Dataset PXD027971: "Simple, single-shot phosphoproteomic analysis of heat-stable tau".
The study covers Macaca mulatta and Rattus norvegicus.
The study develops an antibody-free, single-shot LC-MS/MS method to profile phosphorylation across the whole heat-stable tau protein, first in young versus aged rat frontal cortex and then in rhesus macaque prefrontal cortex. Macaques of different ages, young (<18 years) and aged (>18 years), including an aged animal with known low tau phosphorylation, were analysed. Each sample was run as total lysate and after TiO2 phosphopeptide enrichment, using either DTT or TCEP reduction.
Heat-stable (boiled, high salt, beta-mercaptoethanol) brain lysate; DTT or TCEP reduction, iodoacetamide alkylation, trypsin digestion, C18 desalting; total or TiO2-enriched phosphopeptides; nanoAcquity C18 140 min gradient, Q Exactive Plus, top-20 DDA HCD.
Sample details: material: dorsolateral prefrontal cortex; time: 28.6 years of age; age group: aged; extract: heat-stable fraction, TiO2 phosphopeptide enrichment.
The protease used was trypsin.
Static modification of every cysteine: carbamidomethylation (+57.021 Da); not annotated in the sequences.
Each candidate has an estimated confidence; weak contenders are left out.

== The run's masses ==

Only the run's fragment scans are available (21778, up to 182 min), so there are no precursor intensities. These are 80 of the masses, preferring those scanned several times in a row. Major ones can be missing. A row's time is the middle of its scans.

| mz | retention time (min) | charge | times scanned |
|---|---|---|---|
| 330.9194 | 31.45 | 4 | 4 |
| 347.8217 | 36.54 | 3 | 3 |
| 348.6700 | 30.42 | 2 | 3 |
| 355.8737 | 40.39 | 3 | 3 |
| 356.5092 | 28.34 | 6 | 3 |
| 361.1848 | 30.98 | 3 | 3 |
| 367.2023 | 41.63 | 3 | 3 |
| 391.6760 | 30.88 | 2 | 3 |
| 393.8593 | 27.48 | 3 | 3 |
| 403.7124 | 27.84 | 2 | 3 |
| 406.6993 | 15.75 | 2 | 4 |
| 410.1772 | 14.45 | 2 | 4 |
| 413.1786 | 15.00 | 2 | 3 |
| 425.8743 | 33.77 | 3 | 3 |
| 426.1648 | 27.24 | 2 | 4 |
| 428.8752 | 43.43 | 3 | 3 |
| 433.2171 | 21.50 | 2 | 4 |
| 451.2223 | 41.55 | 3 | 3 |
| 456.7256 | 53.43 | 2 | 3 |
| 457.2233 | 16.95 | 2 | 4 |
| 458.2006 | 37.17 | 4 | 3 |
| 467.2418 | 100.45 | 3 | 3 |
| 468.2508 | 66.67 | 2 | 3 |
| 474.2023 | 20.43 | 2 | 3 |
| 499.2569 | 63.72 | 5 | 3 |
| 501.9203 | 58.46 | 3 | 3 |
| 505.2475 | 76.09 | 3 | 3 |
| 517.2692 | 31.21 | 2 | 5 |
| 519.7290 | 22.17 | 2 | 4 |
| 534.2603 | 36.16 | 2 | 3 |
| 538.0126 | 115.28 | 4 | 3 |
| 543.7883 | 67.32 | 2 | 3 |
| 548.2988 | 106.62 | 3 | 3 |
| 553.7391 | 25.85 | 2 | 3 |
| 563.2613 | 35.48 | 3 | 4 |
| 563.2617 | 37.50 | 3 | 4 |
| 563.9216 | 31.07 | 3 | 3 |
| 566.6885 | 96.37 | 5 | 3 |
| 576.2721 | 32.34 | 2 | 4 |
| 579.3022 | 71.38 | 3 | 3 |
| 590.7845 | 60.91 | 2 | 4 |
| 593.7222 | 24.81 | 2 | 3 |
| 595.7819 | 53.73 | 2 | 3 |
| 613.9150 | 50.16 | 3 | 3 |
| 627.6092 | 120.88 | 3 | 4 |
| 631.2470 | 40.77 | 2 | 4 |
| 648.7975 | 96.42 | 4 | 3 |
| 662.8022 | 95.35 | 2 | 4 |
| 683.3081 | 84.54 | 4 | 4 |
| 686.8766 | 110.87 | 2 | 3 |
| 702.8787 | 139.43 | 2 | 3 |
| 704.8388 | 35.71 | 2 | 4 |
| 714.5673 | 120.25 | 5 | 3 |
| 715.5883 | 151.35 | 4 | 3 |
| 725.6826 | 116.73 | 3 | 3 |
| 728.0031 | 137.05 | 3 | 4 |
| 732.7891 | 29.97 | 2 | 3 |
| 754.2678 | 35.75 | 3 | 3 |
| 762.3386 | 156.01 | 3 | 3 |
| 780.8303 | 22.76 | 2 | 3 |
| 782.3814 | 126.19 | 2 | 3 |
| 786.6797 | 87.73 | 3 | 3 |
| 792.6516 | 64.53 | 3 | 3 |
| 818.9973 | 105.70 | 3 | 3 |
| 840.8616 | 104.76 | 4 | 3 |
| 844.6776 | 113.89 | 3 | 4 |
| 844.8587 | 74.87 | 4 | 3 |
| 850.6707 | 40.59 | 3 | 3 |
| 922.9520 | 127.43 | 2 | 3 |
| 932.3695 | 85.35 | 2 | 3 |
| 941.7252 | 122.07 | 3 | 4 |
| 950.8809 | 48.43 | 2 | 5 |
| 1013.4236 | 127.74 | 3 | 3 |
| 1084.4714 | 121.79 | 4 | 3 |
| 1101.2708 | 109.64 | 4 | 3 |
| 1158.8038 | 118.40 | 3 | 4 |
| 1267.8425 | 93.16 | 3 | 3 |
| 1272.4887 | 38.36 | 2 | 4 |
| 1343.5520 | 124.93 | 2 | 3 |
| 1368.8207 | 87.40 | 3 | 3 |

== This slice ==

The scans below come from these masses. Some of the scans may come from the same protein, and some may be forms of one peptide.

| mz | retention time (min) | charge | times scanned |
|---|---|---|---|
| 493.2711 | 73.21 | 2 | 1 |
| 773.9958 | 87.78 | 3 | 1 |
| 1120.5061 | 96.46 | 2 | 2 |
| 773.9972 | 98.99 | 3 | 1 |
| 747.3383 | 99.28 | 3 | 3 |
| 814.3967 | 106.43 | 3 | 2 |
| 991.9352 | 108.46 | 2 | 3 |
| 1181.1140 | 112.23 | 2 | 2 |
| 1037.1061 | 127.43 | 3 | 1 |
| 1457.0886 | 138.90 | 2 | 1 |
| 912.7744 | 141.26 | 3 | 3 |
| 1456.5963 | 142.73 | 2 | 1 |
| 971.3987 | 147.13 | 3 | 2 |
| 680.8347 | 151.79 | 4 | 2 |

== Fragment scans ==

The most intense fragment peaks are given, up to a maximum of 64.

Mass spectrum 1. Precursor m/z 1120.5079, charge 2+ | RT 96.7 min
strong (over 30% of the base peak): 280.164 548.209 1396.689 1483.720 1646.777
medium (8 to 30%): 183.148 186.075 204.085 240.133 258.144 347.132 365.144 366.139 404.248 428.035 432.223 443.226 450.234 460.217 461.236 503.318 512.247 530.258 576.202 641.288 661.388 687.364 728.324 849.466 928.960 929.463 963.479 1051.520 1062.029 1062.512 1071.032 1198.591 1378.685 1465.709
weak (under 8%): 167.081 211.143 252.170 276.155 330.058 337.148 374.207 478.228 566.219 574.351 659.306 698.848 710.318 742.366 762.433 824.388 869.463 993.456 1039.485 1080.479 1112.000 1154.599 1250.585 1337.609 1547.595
Assignments: 1483.720 y14; 1396.689 y13; 1646.777 y15; 929.463 y17^2 13C; 576.202 b5-H2O; 1051.520 y10; 404.248 y3; 928.960 y17^2; 849.466 y8; 963.479 y18-H3PO4^2; 258.144 y2-H2O; 183.148 int PL-CO; 1378.685 y13-H2O; 1198.591 y11; 1465.709 y14-H2O; 661.388 y6; 461.236 int PLYS; 503.318 y4; 742.366 y14^2; 211.143 int PL; 1112.000 parent-NH3^2; 276.155 y2; 698.848 y13^2; 574.351 y5; 659.306 b6-H3PO4; 762.433 y7; 374.207 int PLY
Call: ESS[+79.9663]PLYSPTFSDSTSAVKEK (0.95)
From: Microtubule-associated protein 1B (EGK_16567, G7MU92)

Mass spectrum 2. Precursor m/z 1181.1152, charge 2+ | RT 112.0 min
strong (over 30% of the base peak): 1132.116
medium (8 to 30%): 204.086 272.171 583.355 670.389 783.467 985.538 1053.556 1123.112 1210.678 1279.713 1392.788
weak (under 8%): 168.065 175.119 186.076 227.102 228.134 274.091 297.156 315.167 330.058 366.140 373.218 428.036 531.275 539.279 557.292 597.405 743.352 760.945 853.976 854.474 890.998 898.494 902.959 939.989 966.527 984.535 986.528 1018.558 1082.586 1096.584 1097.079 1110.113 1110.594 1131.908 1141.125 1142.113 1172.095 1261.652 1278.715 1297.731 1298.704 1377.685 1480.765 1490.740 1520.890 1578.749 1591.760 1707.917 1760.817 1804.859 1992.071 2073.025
Assignments: 1132.116 parent-H3PO4^2; 1210.678 y11; 1053.556 b10-H3PO4; 783.467 y7; 272.171 y2; 583.355 y5; 670.389 y6; 985.538 y9; 1279.713 y12-H3PO4; 1392.788 y13-H3PO4; 1172.095 parent-H2O^2; 966.527 b9-H2O; 984.535 b9; 1018.558 y19-H3PO4^2; 1480.765 b14-H3PO4; 1377.685 y12; 175.119 y1; 854.474 y16-H3PO4^2 13C; 1520.890 y14-H3PO4; 228.134 b2; 853.976 y16-H3PO4^2; 557.292 b5; 1096.584 y10-NH3; 902.959 y16^2; 743.352 b7; 760.945 y14-H3PO4^2; 898.494 y8; 1278.715 b12-H3PO4; 297.156 b3-H2O; 315.167 b3; 2073.025 b19-NH3; 1490.740 y13; 1760.817 b16-H2O; 1578.749 b14; 1082.586 y20-H3PO4^2; 373.218 y3; 1992.071 b19-H3PO4; 539.279 b5-H2O
Call: VQSLEGEKLS[+79.9663]PKSDISPLTPR (0.90)
From: Microtubule-associated protein 1B (EGK_16567, G7MU92)

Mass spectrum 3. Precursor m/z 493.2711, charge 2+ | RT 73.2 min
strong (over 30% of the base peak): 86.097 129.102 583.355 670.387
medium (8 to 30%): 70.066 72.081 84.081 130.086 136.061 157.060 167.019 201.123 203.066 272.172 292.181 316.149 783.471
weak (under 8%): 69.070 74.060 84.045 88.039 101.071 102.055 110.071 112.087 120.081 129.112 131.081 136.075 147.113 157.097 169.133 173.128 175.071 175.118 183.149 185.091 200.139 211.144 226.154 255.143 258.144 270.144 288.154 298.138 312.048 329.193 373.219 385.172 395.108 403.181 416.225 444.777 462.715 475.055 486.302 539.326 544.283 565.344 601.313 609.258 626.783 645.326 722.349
Against scan 2, the neutral mass is about 1375.69 Da lighter. The peaks in common include that scan's y1, y2, y3, y5, y6 and y7. Shifted by that mass: that scan's b14 to 203.066 (b2 here).
Assignments: 86.097 Imm-L/I; 583.355 y5; 670.387 y6; 70.066 Imm-P; 292.181 y5^2; 203.066 b2; 201.123 int IS; 316.149 b3; 783.471 y7; 272.172 y2; 486.302 y4; 175.071 a2; 373.219 y3; 175.118 y1; 255.143 y2-NH3; 403.181 b4; 185.091 int SP; 157.097 int SP-CO; 173.128 int IS-CO; 74.060 Imm-T; 183.149 int PL-CO; 385.172 b4-H2O; 211.144 int PL; 288.154 a3; 565.344 y5-H2O; 88.039 Imm-D; 298.138 b3-H2O; 112.087 Imm-R-NH3; 129.112 Imm-R
Call: SDISPLTPR (0.99)
From: Microtubule-associated protein 1B (EGK_16567, G7MU92)

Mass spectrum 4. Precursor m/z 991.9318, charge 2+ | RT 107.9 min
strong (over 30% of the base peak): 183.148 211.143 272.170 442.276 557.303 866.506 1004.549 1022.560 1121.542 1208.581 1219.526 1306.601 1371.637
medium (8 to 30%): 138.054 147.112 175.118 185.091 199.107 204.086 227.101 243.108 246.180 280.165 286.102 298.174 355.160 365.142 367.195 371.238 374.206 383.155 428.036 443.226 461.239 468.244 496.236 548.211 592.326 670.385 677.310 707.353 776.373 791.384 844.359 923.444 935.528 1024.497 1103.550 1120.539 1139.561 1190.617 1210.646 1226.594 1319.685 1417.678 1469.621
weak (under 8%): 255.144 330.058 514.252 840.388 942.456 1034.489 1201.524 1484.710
Assignments: 1121.542 y11-H3PO4; 1208.581 y12-H3PO4; 1219.526 y11; 1371.637 y13-H3PO4; 383.155 b4-H2O; 592.326 y6; 461.239 int SPLY; 496.236 b5-H2O; 374.206 int PLY; 280.165 int SPL-H2O; 923.444 y9-H3PO4; 1024.497 y10-H3PO4; 298.174 int SPL; 791.384 y15-H3PO4^2; 147.112 y1; 1469.621 y13; 677.310 b6; 776.373 y8-H3PO4; 707.353 y7; 246.180 y2; 286.102 b3-H2O; 1201.524 y11-H2O; 514.252 b5; 1484.710 y14-H3PO4; 840.388 y15^2
Call: ESSPLYSPTFS[+79.9663]DSTSAVK (0.95)
From: Microtubule-associated protein 1B (EGK_16567, G7MU92)

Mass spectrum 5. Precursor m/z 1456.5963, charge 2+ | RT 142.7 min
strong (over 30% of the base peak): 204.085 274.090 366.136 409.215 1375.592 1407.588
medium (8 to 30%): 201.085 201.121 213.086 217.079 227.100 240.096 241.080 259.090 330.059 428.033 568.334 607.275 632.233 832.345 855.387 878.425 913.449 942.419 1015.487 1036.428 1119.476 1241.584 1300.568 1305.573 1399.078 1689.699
Assignments: 409.215 y3; 1407.588 parent-H3PO4^2; 878.425 y8-CH4SO; 942.419 y8; 1305.573 y11; 832.345 b8-H2O; 607.275 y5-CH4SO; 855.387 y7; 632.233 b6-H2O; 217.079 b2
Call: SEQSSMSIEFGQES[+79.9663]PEHSLAM[+15.9949]DFSR (0.50)
From: Microtubule-associated protein 1B (EGK_16567, G7MU92), if the peptide is right

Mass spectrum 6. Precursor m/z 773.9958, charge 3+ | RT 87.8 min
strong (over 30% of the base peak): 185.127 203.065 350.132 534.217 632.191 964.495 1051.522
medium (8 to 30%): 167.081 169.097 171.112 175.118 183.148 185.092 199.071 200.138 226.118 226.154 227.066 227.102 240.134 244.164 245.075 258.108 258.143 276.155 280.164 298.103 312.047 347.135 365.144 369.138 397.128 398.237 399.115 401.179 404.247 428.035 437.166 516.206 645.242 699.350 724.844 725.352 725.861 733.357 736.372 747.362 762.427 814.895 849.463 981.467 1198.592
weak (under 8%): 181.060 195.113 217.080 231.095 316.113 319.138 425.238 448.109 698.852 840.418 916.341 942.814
Relative to scan 1, this peptide measures about 79.96 Da heavier. Recurring here: scan 1's y2, y3, y7, y8, y10, y11 and y13^2.
Assignments: 1051.522 y10; 350.132 int FSD; 964.495 y9; 849.463 y8; 733.357 y14-H3PO4^2; 1198.592 y11; 199.071 b2-H2O; 814.895 y15-H3PO4^2; 762.427 y7; 258.143 y2-H2O; 404.247 y3; 276.155 y2; 437.166 int FSDS; 699.350 y13^2 13C; 698.852 y13^2; 217.080 b2; 425.238 y8^2
Call: ESS[+79.9663]PLYS[+79.9663]PTFSDSTSAVKEK (0.90); ES[+79.9663]SPLYS[+79.9663]PTFSDSTSAVKEK (0.05)
The peaks do not settle the modification site.
From: Microtubule-associated protein 1B (EGK_16567, G7MU92)

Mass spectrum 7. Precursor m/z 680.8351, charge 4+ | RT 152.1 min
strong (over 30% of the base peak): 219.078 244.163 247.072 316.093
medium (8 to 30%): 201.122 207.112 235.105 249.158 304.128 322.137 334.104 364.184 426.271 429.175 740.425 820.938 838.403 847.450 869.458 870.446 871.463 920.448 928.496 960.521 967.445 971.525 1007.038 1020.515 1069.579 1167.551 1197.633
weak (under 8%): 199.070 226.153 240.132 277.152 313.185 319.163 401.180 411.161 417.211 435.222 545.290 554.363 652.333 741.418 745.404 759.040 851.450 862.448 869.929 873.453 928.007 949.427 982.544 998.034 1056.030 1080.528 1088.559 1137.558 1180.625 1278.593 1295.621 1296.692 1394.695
Assignments: 219.078 a2; 316.093 b3-H2O; 247.072 b2; 244.163 y2; 201.122 int SL; 207.112 int YA-CO; 871.463 y16-H3PO4^2; 334.104 b3; 235.105 int YA; 838.403 y7; 364.184 int SLY; 971.525 y18-H3PO4^2; 920.448 y16^2; 249.158 int LY-CO; 740.425 y7-H3PO4; 1007.038 y19-H3PO4^2; 1069.579 y10-H3PO4; 869.458 y8-H3PO4; 1167.551 y10; 820.938 y15-H3PO4^2; 304.128 int YAS-H2O; 1020.515 y18^2; 322.137 int YAS; 967.445 y8; 1197.633 y11-H3PO4; 429.175 b4-H2O; 426.271 y4-H3PO4; 277.152 int LY; 652.333 y5; 226.153 y2-H2O; 949.427 y8-H2O; 1056.030 y19^2; 1088.559 y20-H3PO4^2; 1080.528 y9; 1137.558 y20^2; 1296.692 y12-H3PO4; 313.185 y3-H3PO4; 411.161 y3; 435.222 int SLYA; 869.929 y15^2; 1278.593 y11-NH3; 982.544 y9-H3PO4; 928.007 y17-H3PO4^2; 554.363 y5-H3PO4; 1394.695 y12; 1295.621 y11
Call: DMSLYASLTSEKVQSLEGEKLS[+79.9663]PK (0.99)
From: Microtubule-associated protein 1B (EGK_16567, G7MU92)

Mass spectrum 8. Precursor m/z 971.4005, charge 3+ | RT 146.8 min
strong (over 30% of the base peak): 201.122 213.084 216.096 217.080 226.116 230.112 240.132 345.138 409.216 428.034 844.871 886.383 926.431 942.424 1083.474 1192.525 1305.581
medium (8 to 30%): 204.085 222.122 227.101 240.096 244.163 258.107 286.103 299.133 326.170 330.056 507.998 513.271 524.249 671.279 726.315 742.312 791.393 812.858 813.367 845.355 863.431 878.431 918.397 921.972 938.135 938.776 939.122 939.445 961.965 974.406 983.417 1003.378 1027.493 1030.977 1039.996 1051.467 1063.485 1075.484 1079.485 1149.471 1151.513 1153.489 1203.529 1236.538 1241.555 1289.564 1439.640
Assignments: 217.080 b2; 409.216 y3; 942.424 y8; 345.138 b3; 1305.581 y11; 844.871 y15-H3PO4^2; 918.397 y16-H3PO4^2; 791.393 y7-CH4SO; 742.312 y6; 878.431 y8-CH4SO; 1079.485 y9; 671.279 y5
Call: SEQSSMSIEFGQES[+79.9663]PEHSLAM[+15.9949]DFSR (0.90)
From: Microtubule-associated protein 1B (EGK_16567, G7MU92)

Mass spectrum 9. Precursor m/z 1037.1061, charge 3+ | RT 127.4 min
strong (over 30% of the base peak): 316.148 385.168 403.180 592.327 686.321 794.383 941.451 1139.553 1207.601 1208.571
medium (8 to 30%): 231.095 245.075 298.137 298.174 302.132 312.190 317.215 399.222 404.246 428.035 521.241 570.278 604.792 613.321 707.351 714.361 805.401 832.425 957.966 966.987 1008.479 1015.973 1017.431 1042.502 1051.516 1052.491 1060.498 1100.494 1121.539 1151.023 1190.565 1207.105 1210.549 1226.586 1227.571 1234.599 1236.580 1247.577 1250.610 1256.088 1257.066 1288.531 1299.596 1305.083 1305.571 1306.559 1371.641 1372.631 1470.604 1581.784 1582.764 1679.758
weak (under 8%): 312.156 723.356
Assignments: nothing assigned
Call: no peptide assigned

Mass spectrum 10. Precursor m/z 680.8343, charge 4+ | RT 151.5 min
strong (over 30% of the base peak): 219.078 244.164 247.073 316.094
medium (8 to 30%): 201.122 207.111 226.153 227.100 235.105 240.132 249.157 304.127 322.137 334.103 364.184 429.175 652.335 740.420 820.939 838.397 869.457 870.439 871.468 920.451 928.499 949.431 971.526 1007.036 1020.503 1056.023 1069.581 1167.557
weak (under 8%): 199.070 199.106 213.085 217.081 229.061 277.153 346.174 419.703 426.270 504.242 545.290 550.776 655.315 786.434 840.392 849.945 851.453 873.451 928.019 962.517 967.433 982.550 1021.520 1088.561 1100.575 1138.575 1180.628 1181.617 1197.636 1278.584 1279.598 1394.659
Same precursor as scan 7. Shared peaks include that scan's y2, y5, y7, y8, y10, y16^2, y18^2 and y19^2.
Assignments: 219.078 a2; 247.073 b2; 316.094 b3-H2O; 244.164 y2; 201.122 int SL; 207.111 int YA-CO; 334.103 b3; 235.105 int YA; 871.468 y16-H3PO4^2; 838.397 y7; 971.526 y18-H3PO4^2; 364.184 int SLY; 249.157 int LY-CO; 1020.503 y18^2; 1007.036 y19-H3PO4^2; 1056.023 y19^2; 820.939 y15-H3PO4^2; 304.127 int YAS-H2O; 1167.557 y10; 740.420 y7-H3PO4; 322.137 int YAS; 920.451 y16^2; 652.335 y5; 1069.581 y10-H3PO4; 429.175 b4-H2O; 869.457 y8-H3PO4; 949.431 y8-H2O; 226.153 y2-H2O; 346.174 int SLY-H2O; 199.070 int SE-H2O; 277.153 int LY; 217.081 int SE; 419.703 y7^2; 967.433 y8; 1088.561 y20-H3PO4^2; 1197.636 y11-H3PO4; 1279.598 y11-NH3 13C; 982.550 y9-H3PO4; 1278.584 y11-NH3; 229.061 b2-H2O; 1394.659 y12; 426.270 y4-H3PO4
Call: DMSLYASLTSEKVQSLEGEKLS[+79.9663]PK (0.99)
From: Microtubule-associated protein 1B (EGK_16567, G7MU92)

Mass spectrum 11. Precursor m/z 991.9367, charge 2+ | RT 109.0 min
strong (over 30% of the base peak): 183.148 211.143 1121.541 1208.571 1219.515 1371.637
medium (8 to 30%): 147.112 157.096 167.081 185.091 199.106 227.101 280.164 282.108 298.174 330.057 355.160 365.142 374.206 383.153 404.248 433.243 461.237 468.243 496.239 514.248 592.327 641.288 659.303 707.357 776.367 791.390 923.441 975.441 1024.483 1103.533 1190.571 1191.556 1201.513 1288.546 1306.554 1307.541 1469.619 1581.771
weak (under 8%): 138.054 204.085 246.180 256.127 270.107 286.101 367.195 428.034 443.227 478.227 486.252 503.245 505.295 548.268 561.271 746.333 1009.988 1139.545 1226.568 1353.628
Same precursor as scan 4. Shared peaks include that scan's b5, y1, y2, y6, y7, y11 and y13.
Assignments: 1121.541 y11-H3PO4; 1208.571 y12-H3PO4; 211.143 int PL; 183.148 int PL-CO; 1219.515 y11; 1371.637 y13-H3PO4; 383.153 b4-H2O; 592.327 y6; 1306.554 y12; 374.206 int PLY; 496.239 b5-H2O; 461.237 int SPLY; 185.091 int SP; 923.441 y9-H3PO4; 147.112 y1; 1024.483 y10-H3PO4; 1469.619 y13; 298.174 int SPL; 659.303 b6-H2O; 280.164 int SPL-H2O; 776.367 y8-H3PO4; 1201.513 y11-H2O; 157.096 int SP-CO; 514.248 b5; 791.390 y15-H3PO4^2; 1288.546 y12-H2O; 167.081 int SP-H2O; 199.106 int PT; 404.248 y4; 1581.771 y15-H3PO4; 707.357 y7; 286.101 b3-H2O; 505.295 y5; 746.333 b7-H2O; 561.271 y11-H3PO4^2; 246.180 y2; 486.252 a5
Call: ESSPLYSPTFS[+79.9663]DSTSAVK (0.98)
From: Microtubule-associated protein 1B (EGK_16567, G7MU92)

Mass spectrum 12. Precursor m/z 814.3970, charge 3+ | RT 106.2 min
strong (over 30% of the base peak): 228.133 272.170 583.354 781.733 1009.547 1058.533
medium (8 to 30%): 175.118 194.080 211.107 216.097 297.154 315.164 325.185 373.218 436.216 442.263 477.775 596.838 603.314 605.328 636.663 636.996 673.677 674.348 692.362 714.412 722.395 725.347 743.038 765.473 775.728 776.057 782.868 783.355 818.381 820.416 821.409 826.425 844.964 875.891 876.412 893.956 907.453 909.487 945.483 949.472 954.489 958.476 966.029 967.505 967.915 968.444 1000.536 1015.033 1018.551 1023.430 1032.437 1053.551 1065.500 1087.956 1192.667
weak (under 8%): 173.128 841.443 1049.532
Compared with scan 2, this peptide measures about 79.95 Da heavier. Shared peaks include that scan's b2, b3, y1, y2, y3 and y5. Shifted by that mass: that scan's y9 to 1065.500.
Assignments: 781.733 parent-H3PO4^3; 583.354 y5; 228.133 b2; 272.170 y2; 1058.533 y19-H3PO4^2; 211.107 b2-NH3; 315.164 b3; 967.505 b9-NH3; 373.218 y3; 297.154 b3-H2O; 725.347 b7-H2O; 1053.551 b10-H3PO4; 893.956 y16-H3PO4^2; 1192.667 y11-H3PO4; 216.097 int QS; 958.476 y17-H3PO4^2; 596.838 y11-H3PO4^2; 1065.500 y9; 175.118 y1
Call: VQSLEGEKLS[+79.9663]PKSDIS[+79.9663]PLTPR (0.80); VQSLEGEKLS[+79.9663]PKS[+79.9663]DISPLTPR (0.20)
The peaks do not settle the modification site.
From: Microtubule-associated protein 1B (EGK_16567, G7MU92)

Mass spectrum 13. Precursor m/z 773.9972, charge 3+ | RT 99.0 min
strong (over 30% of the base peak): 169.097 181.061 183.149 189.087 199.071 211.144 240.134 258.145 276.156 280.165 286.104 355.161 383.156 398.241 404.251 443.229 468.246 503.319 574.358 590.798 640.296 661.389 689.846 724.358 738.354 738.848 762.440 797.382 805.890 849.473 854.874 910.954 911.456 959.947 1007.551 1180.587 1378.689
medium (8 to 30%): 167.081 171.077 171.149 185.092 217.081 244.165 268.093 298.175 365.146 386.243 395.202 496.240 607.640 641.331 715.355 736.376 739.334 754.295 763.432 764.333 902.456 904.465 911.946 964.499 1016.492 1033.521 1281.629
Same precursor as scan 6, but 11 min later. A modification may sit on another residue here, which would move the fragments between the two sites. The peaks in common include scan 6's b2, y2, y3, y7, y8 and y9.
Assignments: 661.389 y6; 183.149 int PL-CO; 404.251 y3; 383.156 b4-H2O; 199.071 b2-H2O; 689.846 y13-H3PO4^2; 211.144 int PL; 849.473 y8; 738.848 y13^2; 503.319 y4; 276.156 y2; 854.874 y15-H3PO4^2; 1180.587 y11-H3PO4; 258.145 y2-H2O; 280.165 int SPL-H2O; 762.440 y7; 590.798 y11-H3PO4^2; 1378.689 y13-H3PO4; 959.947 y17-H3PO4^2; 286.104 b3-H2O; 574.358 y5; 189.087 a2; 496.240 b5-H2O; 1033.521 y10-H3PO4; 167.081 int SP-H2O; 964.499 y9; 185.092 int SP; 641.331 y12-H3PO4^2; 217.081 b2; 1281.629 y12-H3PO4; 298.175 int SPL; 386.243 y3-H2O
Call: ESSPLYS[+79.9663]PTFS[+79.9663]DSTSAVKEK (0.95)
From: Microtubule-associated protein 1B (EGK_16567, G7MU92)

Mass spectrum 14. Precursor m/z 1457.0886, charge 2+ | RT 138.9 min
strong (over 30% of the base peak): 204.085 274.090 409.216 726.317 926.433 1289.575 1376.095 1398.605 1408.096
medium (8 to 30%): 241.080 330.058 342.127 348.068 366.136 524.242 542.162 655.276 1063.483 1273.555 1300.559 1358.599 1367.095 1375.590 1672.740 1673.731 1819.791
Assignments: 1289.575 y11; 726.317 y6; 926.433 y8; 409.216 y3; 1673.731 y15-H3PO4 13C; 1063.483 y9; 1358.599 y12-H3PO4; 1672.740 y15-H3PO4; 1819.791 y16-H3PO4; 524.242 y4; 655.276 y5
Call: SEQSSM[+15.9949]SIEFGQES[+79.9663]PEHSLAMDFSR selected as M+1 (0.90)
From: Microtubule-associated protein 1B (EGK_16567, G7MU92)

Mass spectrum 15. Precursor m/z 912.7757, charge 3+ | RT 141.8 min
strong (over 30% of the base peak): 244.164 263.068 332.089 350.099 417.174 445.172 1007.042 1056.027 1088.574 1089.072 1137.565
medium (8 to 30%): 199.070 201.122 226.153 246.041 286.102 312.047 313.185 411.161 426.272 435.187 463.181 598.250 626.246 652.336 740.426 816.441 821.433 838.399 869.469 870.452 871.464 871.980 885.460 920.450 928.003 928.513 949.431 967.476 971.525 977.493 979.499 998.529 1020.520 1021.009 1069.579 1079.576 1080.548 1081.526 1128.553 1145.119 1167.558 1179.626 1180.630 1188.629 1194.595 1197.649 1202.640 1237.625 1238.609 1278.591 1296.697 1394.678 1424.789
Relative to scan 7, the neutral mass is about 15.99 Da heavier. Recurring here: that scan's y5, y7, y10, y12, y16^2, y18^2, y19^2 and y20^2. Moved by the same mass: scan 7's b2 to 263.068, b3 to 350.099.
Assignments: 332.089 b3-H2O; 263.068 b2; 350.099 b3; 1089.072 y20-H3PO4^2 13C; 445.172 b4-H2O; 1088.574 y20-H3PO4^2; 1007.042 y19-H3PO4^2; 1137.565 y20^2; 244.164 y2; 1056.027 y19^2; 838.399 y7; 971.525 y18-H3PO4^2; 1167.558 y10; 463.181 b4; 1188.629 y22-H3PO4^2; 1069.579 y10-H3PO4; 1020.520 y18^2; 1237.625 y22^2; 871.464 y16-H3PO4^2; 1278.591 y11-NH3; 740.426 y7-H3PO4; 286.102 b3-CH4SO; 1197.649 y11-H3PO4; 199.070 b2-CH4SO; 1296.697 y12-H3PO4; 426.272 y4-H3PO4; 869.469 y8-H3PO4; 928.513 y17-H3PO4^2 13C; 411.161 y3; 201.122 int SL; 435.187 a4; 313.185 y3-H3PO4; 652.336 y5; 920.450 y16^2; 1145.119 y21-H3PO4^2; 226.153 y2-H2O; 1394.678 y12; 626.246 b5; 928.003 y17-H3PO4^2; 949.431 y8-H2O; 598.250 a5; 1128.553 y20-H2O^2; 1424.789 y13-H3PO4
Call: DM[+15.9949]SLYASLTSEKVQSLEGEKLS[+79.9663]PK (0.99)
From: Microtubule-associated protein 1B (EGK_16567, G7MU92)

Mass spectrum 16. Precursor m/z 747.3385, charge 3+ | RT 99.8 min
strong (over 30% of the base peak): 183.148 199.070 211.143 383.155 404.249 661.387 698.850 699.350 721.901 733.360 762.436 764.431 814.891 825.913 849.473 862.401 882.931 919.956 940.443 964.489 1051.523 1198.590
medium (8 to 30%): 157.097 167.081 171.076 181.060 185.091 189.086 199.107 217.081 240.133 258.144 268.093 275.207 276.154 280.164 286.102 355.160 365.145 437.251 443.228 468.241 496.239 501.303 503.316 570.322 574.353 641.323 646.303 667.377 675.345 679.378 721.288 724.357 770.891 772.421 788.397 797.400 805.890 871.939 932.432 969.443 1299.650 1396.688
The same neutral mass as scan 1, in a different charge state, but 3 min later. A modification may sit on another residue here, which would move the fragments between the two sites. Shared peaks include that scan's y5, y6, y7, y8, y10, y11, y13 and y13^2.
Assignments: 814.891 y15-H3PO4^2; 1051.523 y10; 183.148 int PL-CO; 404.249 y3; 661.387 y6; 733.360 y14-H3PO4^2; 383.155 b4-H2O; 199.070 b2-H2O; 1198.590 y11; 211.143 int PL; 964.489 y9; 919.956 y17-H3PO4^2; 699.350 y13^2 13C; 849.473 y8; 698.850 y13^2; 762.436 y7; 276.154 y2; 185.091 int SP; 574.353 y5; 1396.688 y13; 258.144 y2-H2O; 503.316 y4; 286.102 b3-H2O; 496.239 b5-H2O; 1299.650 y12; 646.303 y17^3; 199.107 int PT; 157.097 int SP-CO; 189.086 a2; 167.081 int SP-H2O; 641.323 y12-H2O^2; 217.081 b2
Call: ESSPLYS[+79.9663]PTFSDSTSAVKEK (0.99)
From: Microtubule-associated protein 1B (EGK_16567, G7MU92)

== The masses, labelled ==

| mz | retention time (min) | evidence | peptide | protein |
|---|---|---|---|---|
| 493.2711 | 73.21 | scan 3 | SDISPLTPR | Microtubule-associated protein 1B (G7MU92) |
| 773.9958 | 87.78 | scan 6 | ESS[+79.9663]PLYS[+79.9663]PTFSDSTSAVKEK (site uncertain) | Microtubule-associated protein 1B (G7MU92) |
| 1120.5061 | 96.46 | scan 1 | ESS[+79.9663]PLYSPTFSDSTSAVKEK | Microtubule-associated protein 1B (G7MU92) |
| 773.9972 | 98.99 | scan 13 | ESSPLYS[+79.9663]PTFS[+79.9663]DSTSAVKEK | Microtubule-associated protein 1B (G7MU92) |
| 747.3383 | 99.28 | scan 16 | ESSPLYS[+79.9663]PTFSDSTSAVKEK | Microtubule-associated protein 1B (G7MU92) |
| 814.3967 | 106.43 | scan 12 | VQSLEGEKLS[+79.9663]PKSDIS[+79.9663]PLTPR (site uncertain) | Microtubule-associated protein 1B (G7MU92) |
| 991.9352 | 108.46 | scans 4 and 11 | ESSPLYSPTFS[+79.9663]DSTSAVK | Microtubule-associated protein 1B (G7MU92) |
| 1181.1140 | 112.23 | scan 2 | VQSLEGEKLS[+79.9663]PKSDISPLTPR | Microtubule-associated protein 1B (G7MU92) |
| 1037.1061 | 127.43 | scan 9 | not assigned | - |
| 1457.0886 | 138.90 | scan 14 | SEQSSM[+15.9949]SIEFGQES[+79.9663]PEHSLAMDFSR selected as M+1 | Microtubule-associated protein 1B (G7MU92) |
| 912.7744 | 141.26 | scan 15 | DM[+15.9949]SLYASLTSEKVQSLEGEKLS[+79.9663]PK | Microtubule-associated protein 1B (G7MU92) |
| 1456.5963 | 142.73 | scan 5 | SEQSSMSIEFGQES[+79.9663]PEHSLAM[+15.9949]DFSR (only a guess) | Microtubule-associated protein 1B (G7MU92), if the peptide is right |
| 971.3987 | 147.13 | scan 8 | SEQSSMSIEFGQES[+79.9663]PEHSLAM[+15.9949]DFSR | Microtubule-associated protein 1B (G7MU92) |
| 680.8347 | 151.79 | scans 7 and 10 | DMSLYASLTSEKVQSLEGEKLS[+79.9663]PK | Microtubule-associated protein 1B (G7MU92) |

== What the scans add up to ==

- Scans 1, 2, 3, 4, 6, 7, 8, 10, 11, 12, 13, 14, 15 and 16: 6 peptides of Microtubule-associated protein 1B (EGK_16567, G7MU92). These scans cover residues 1640-1664 and 1758-1810 of its 2468 residues. Scan 5 may belong here too.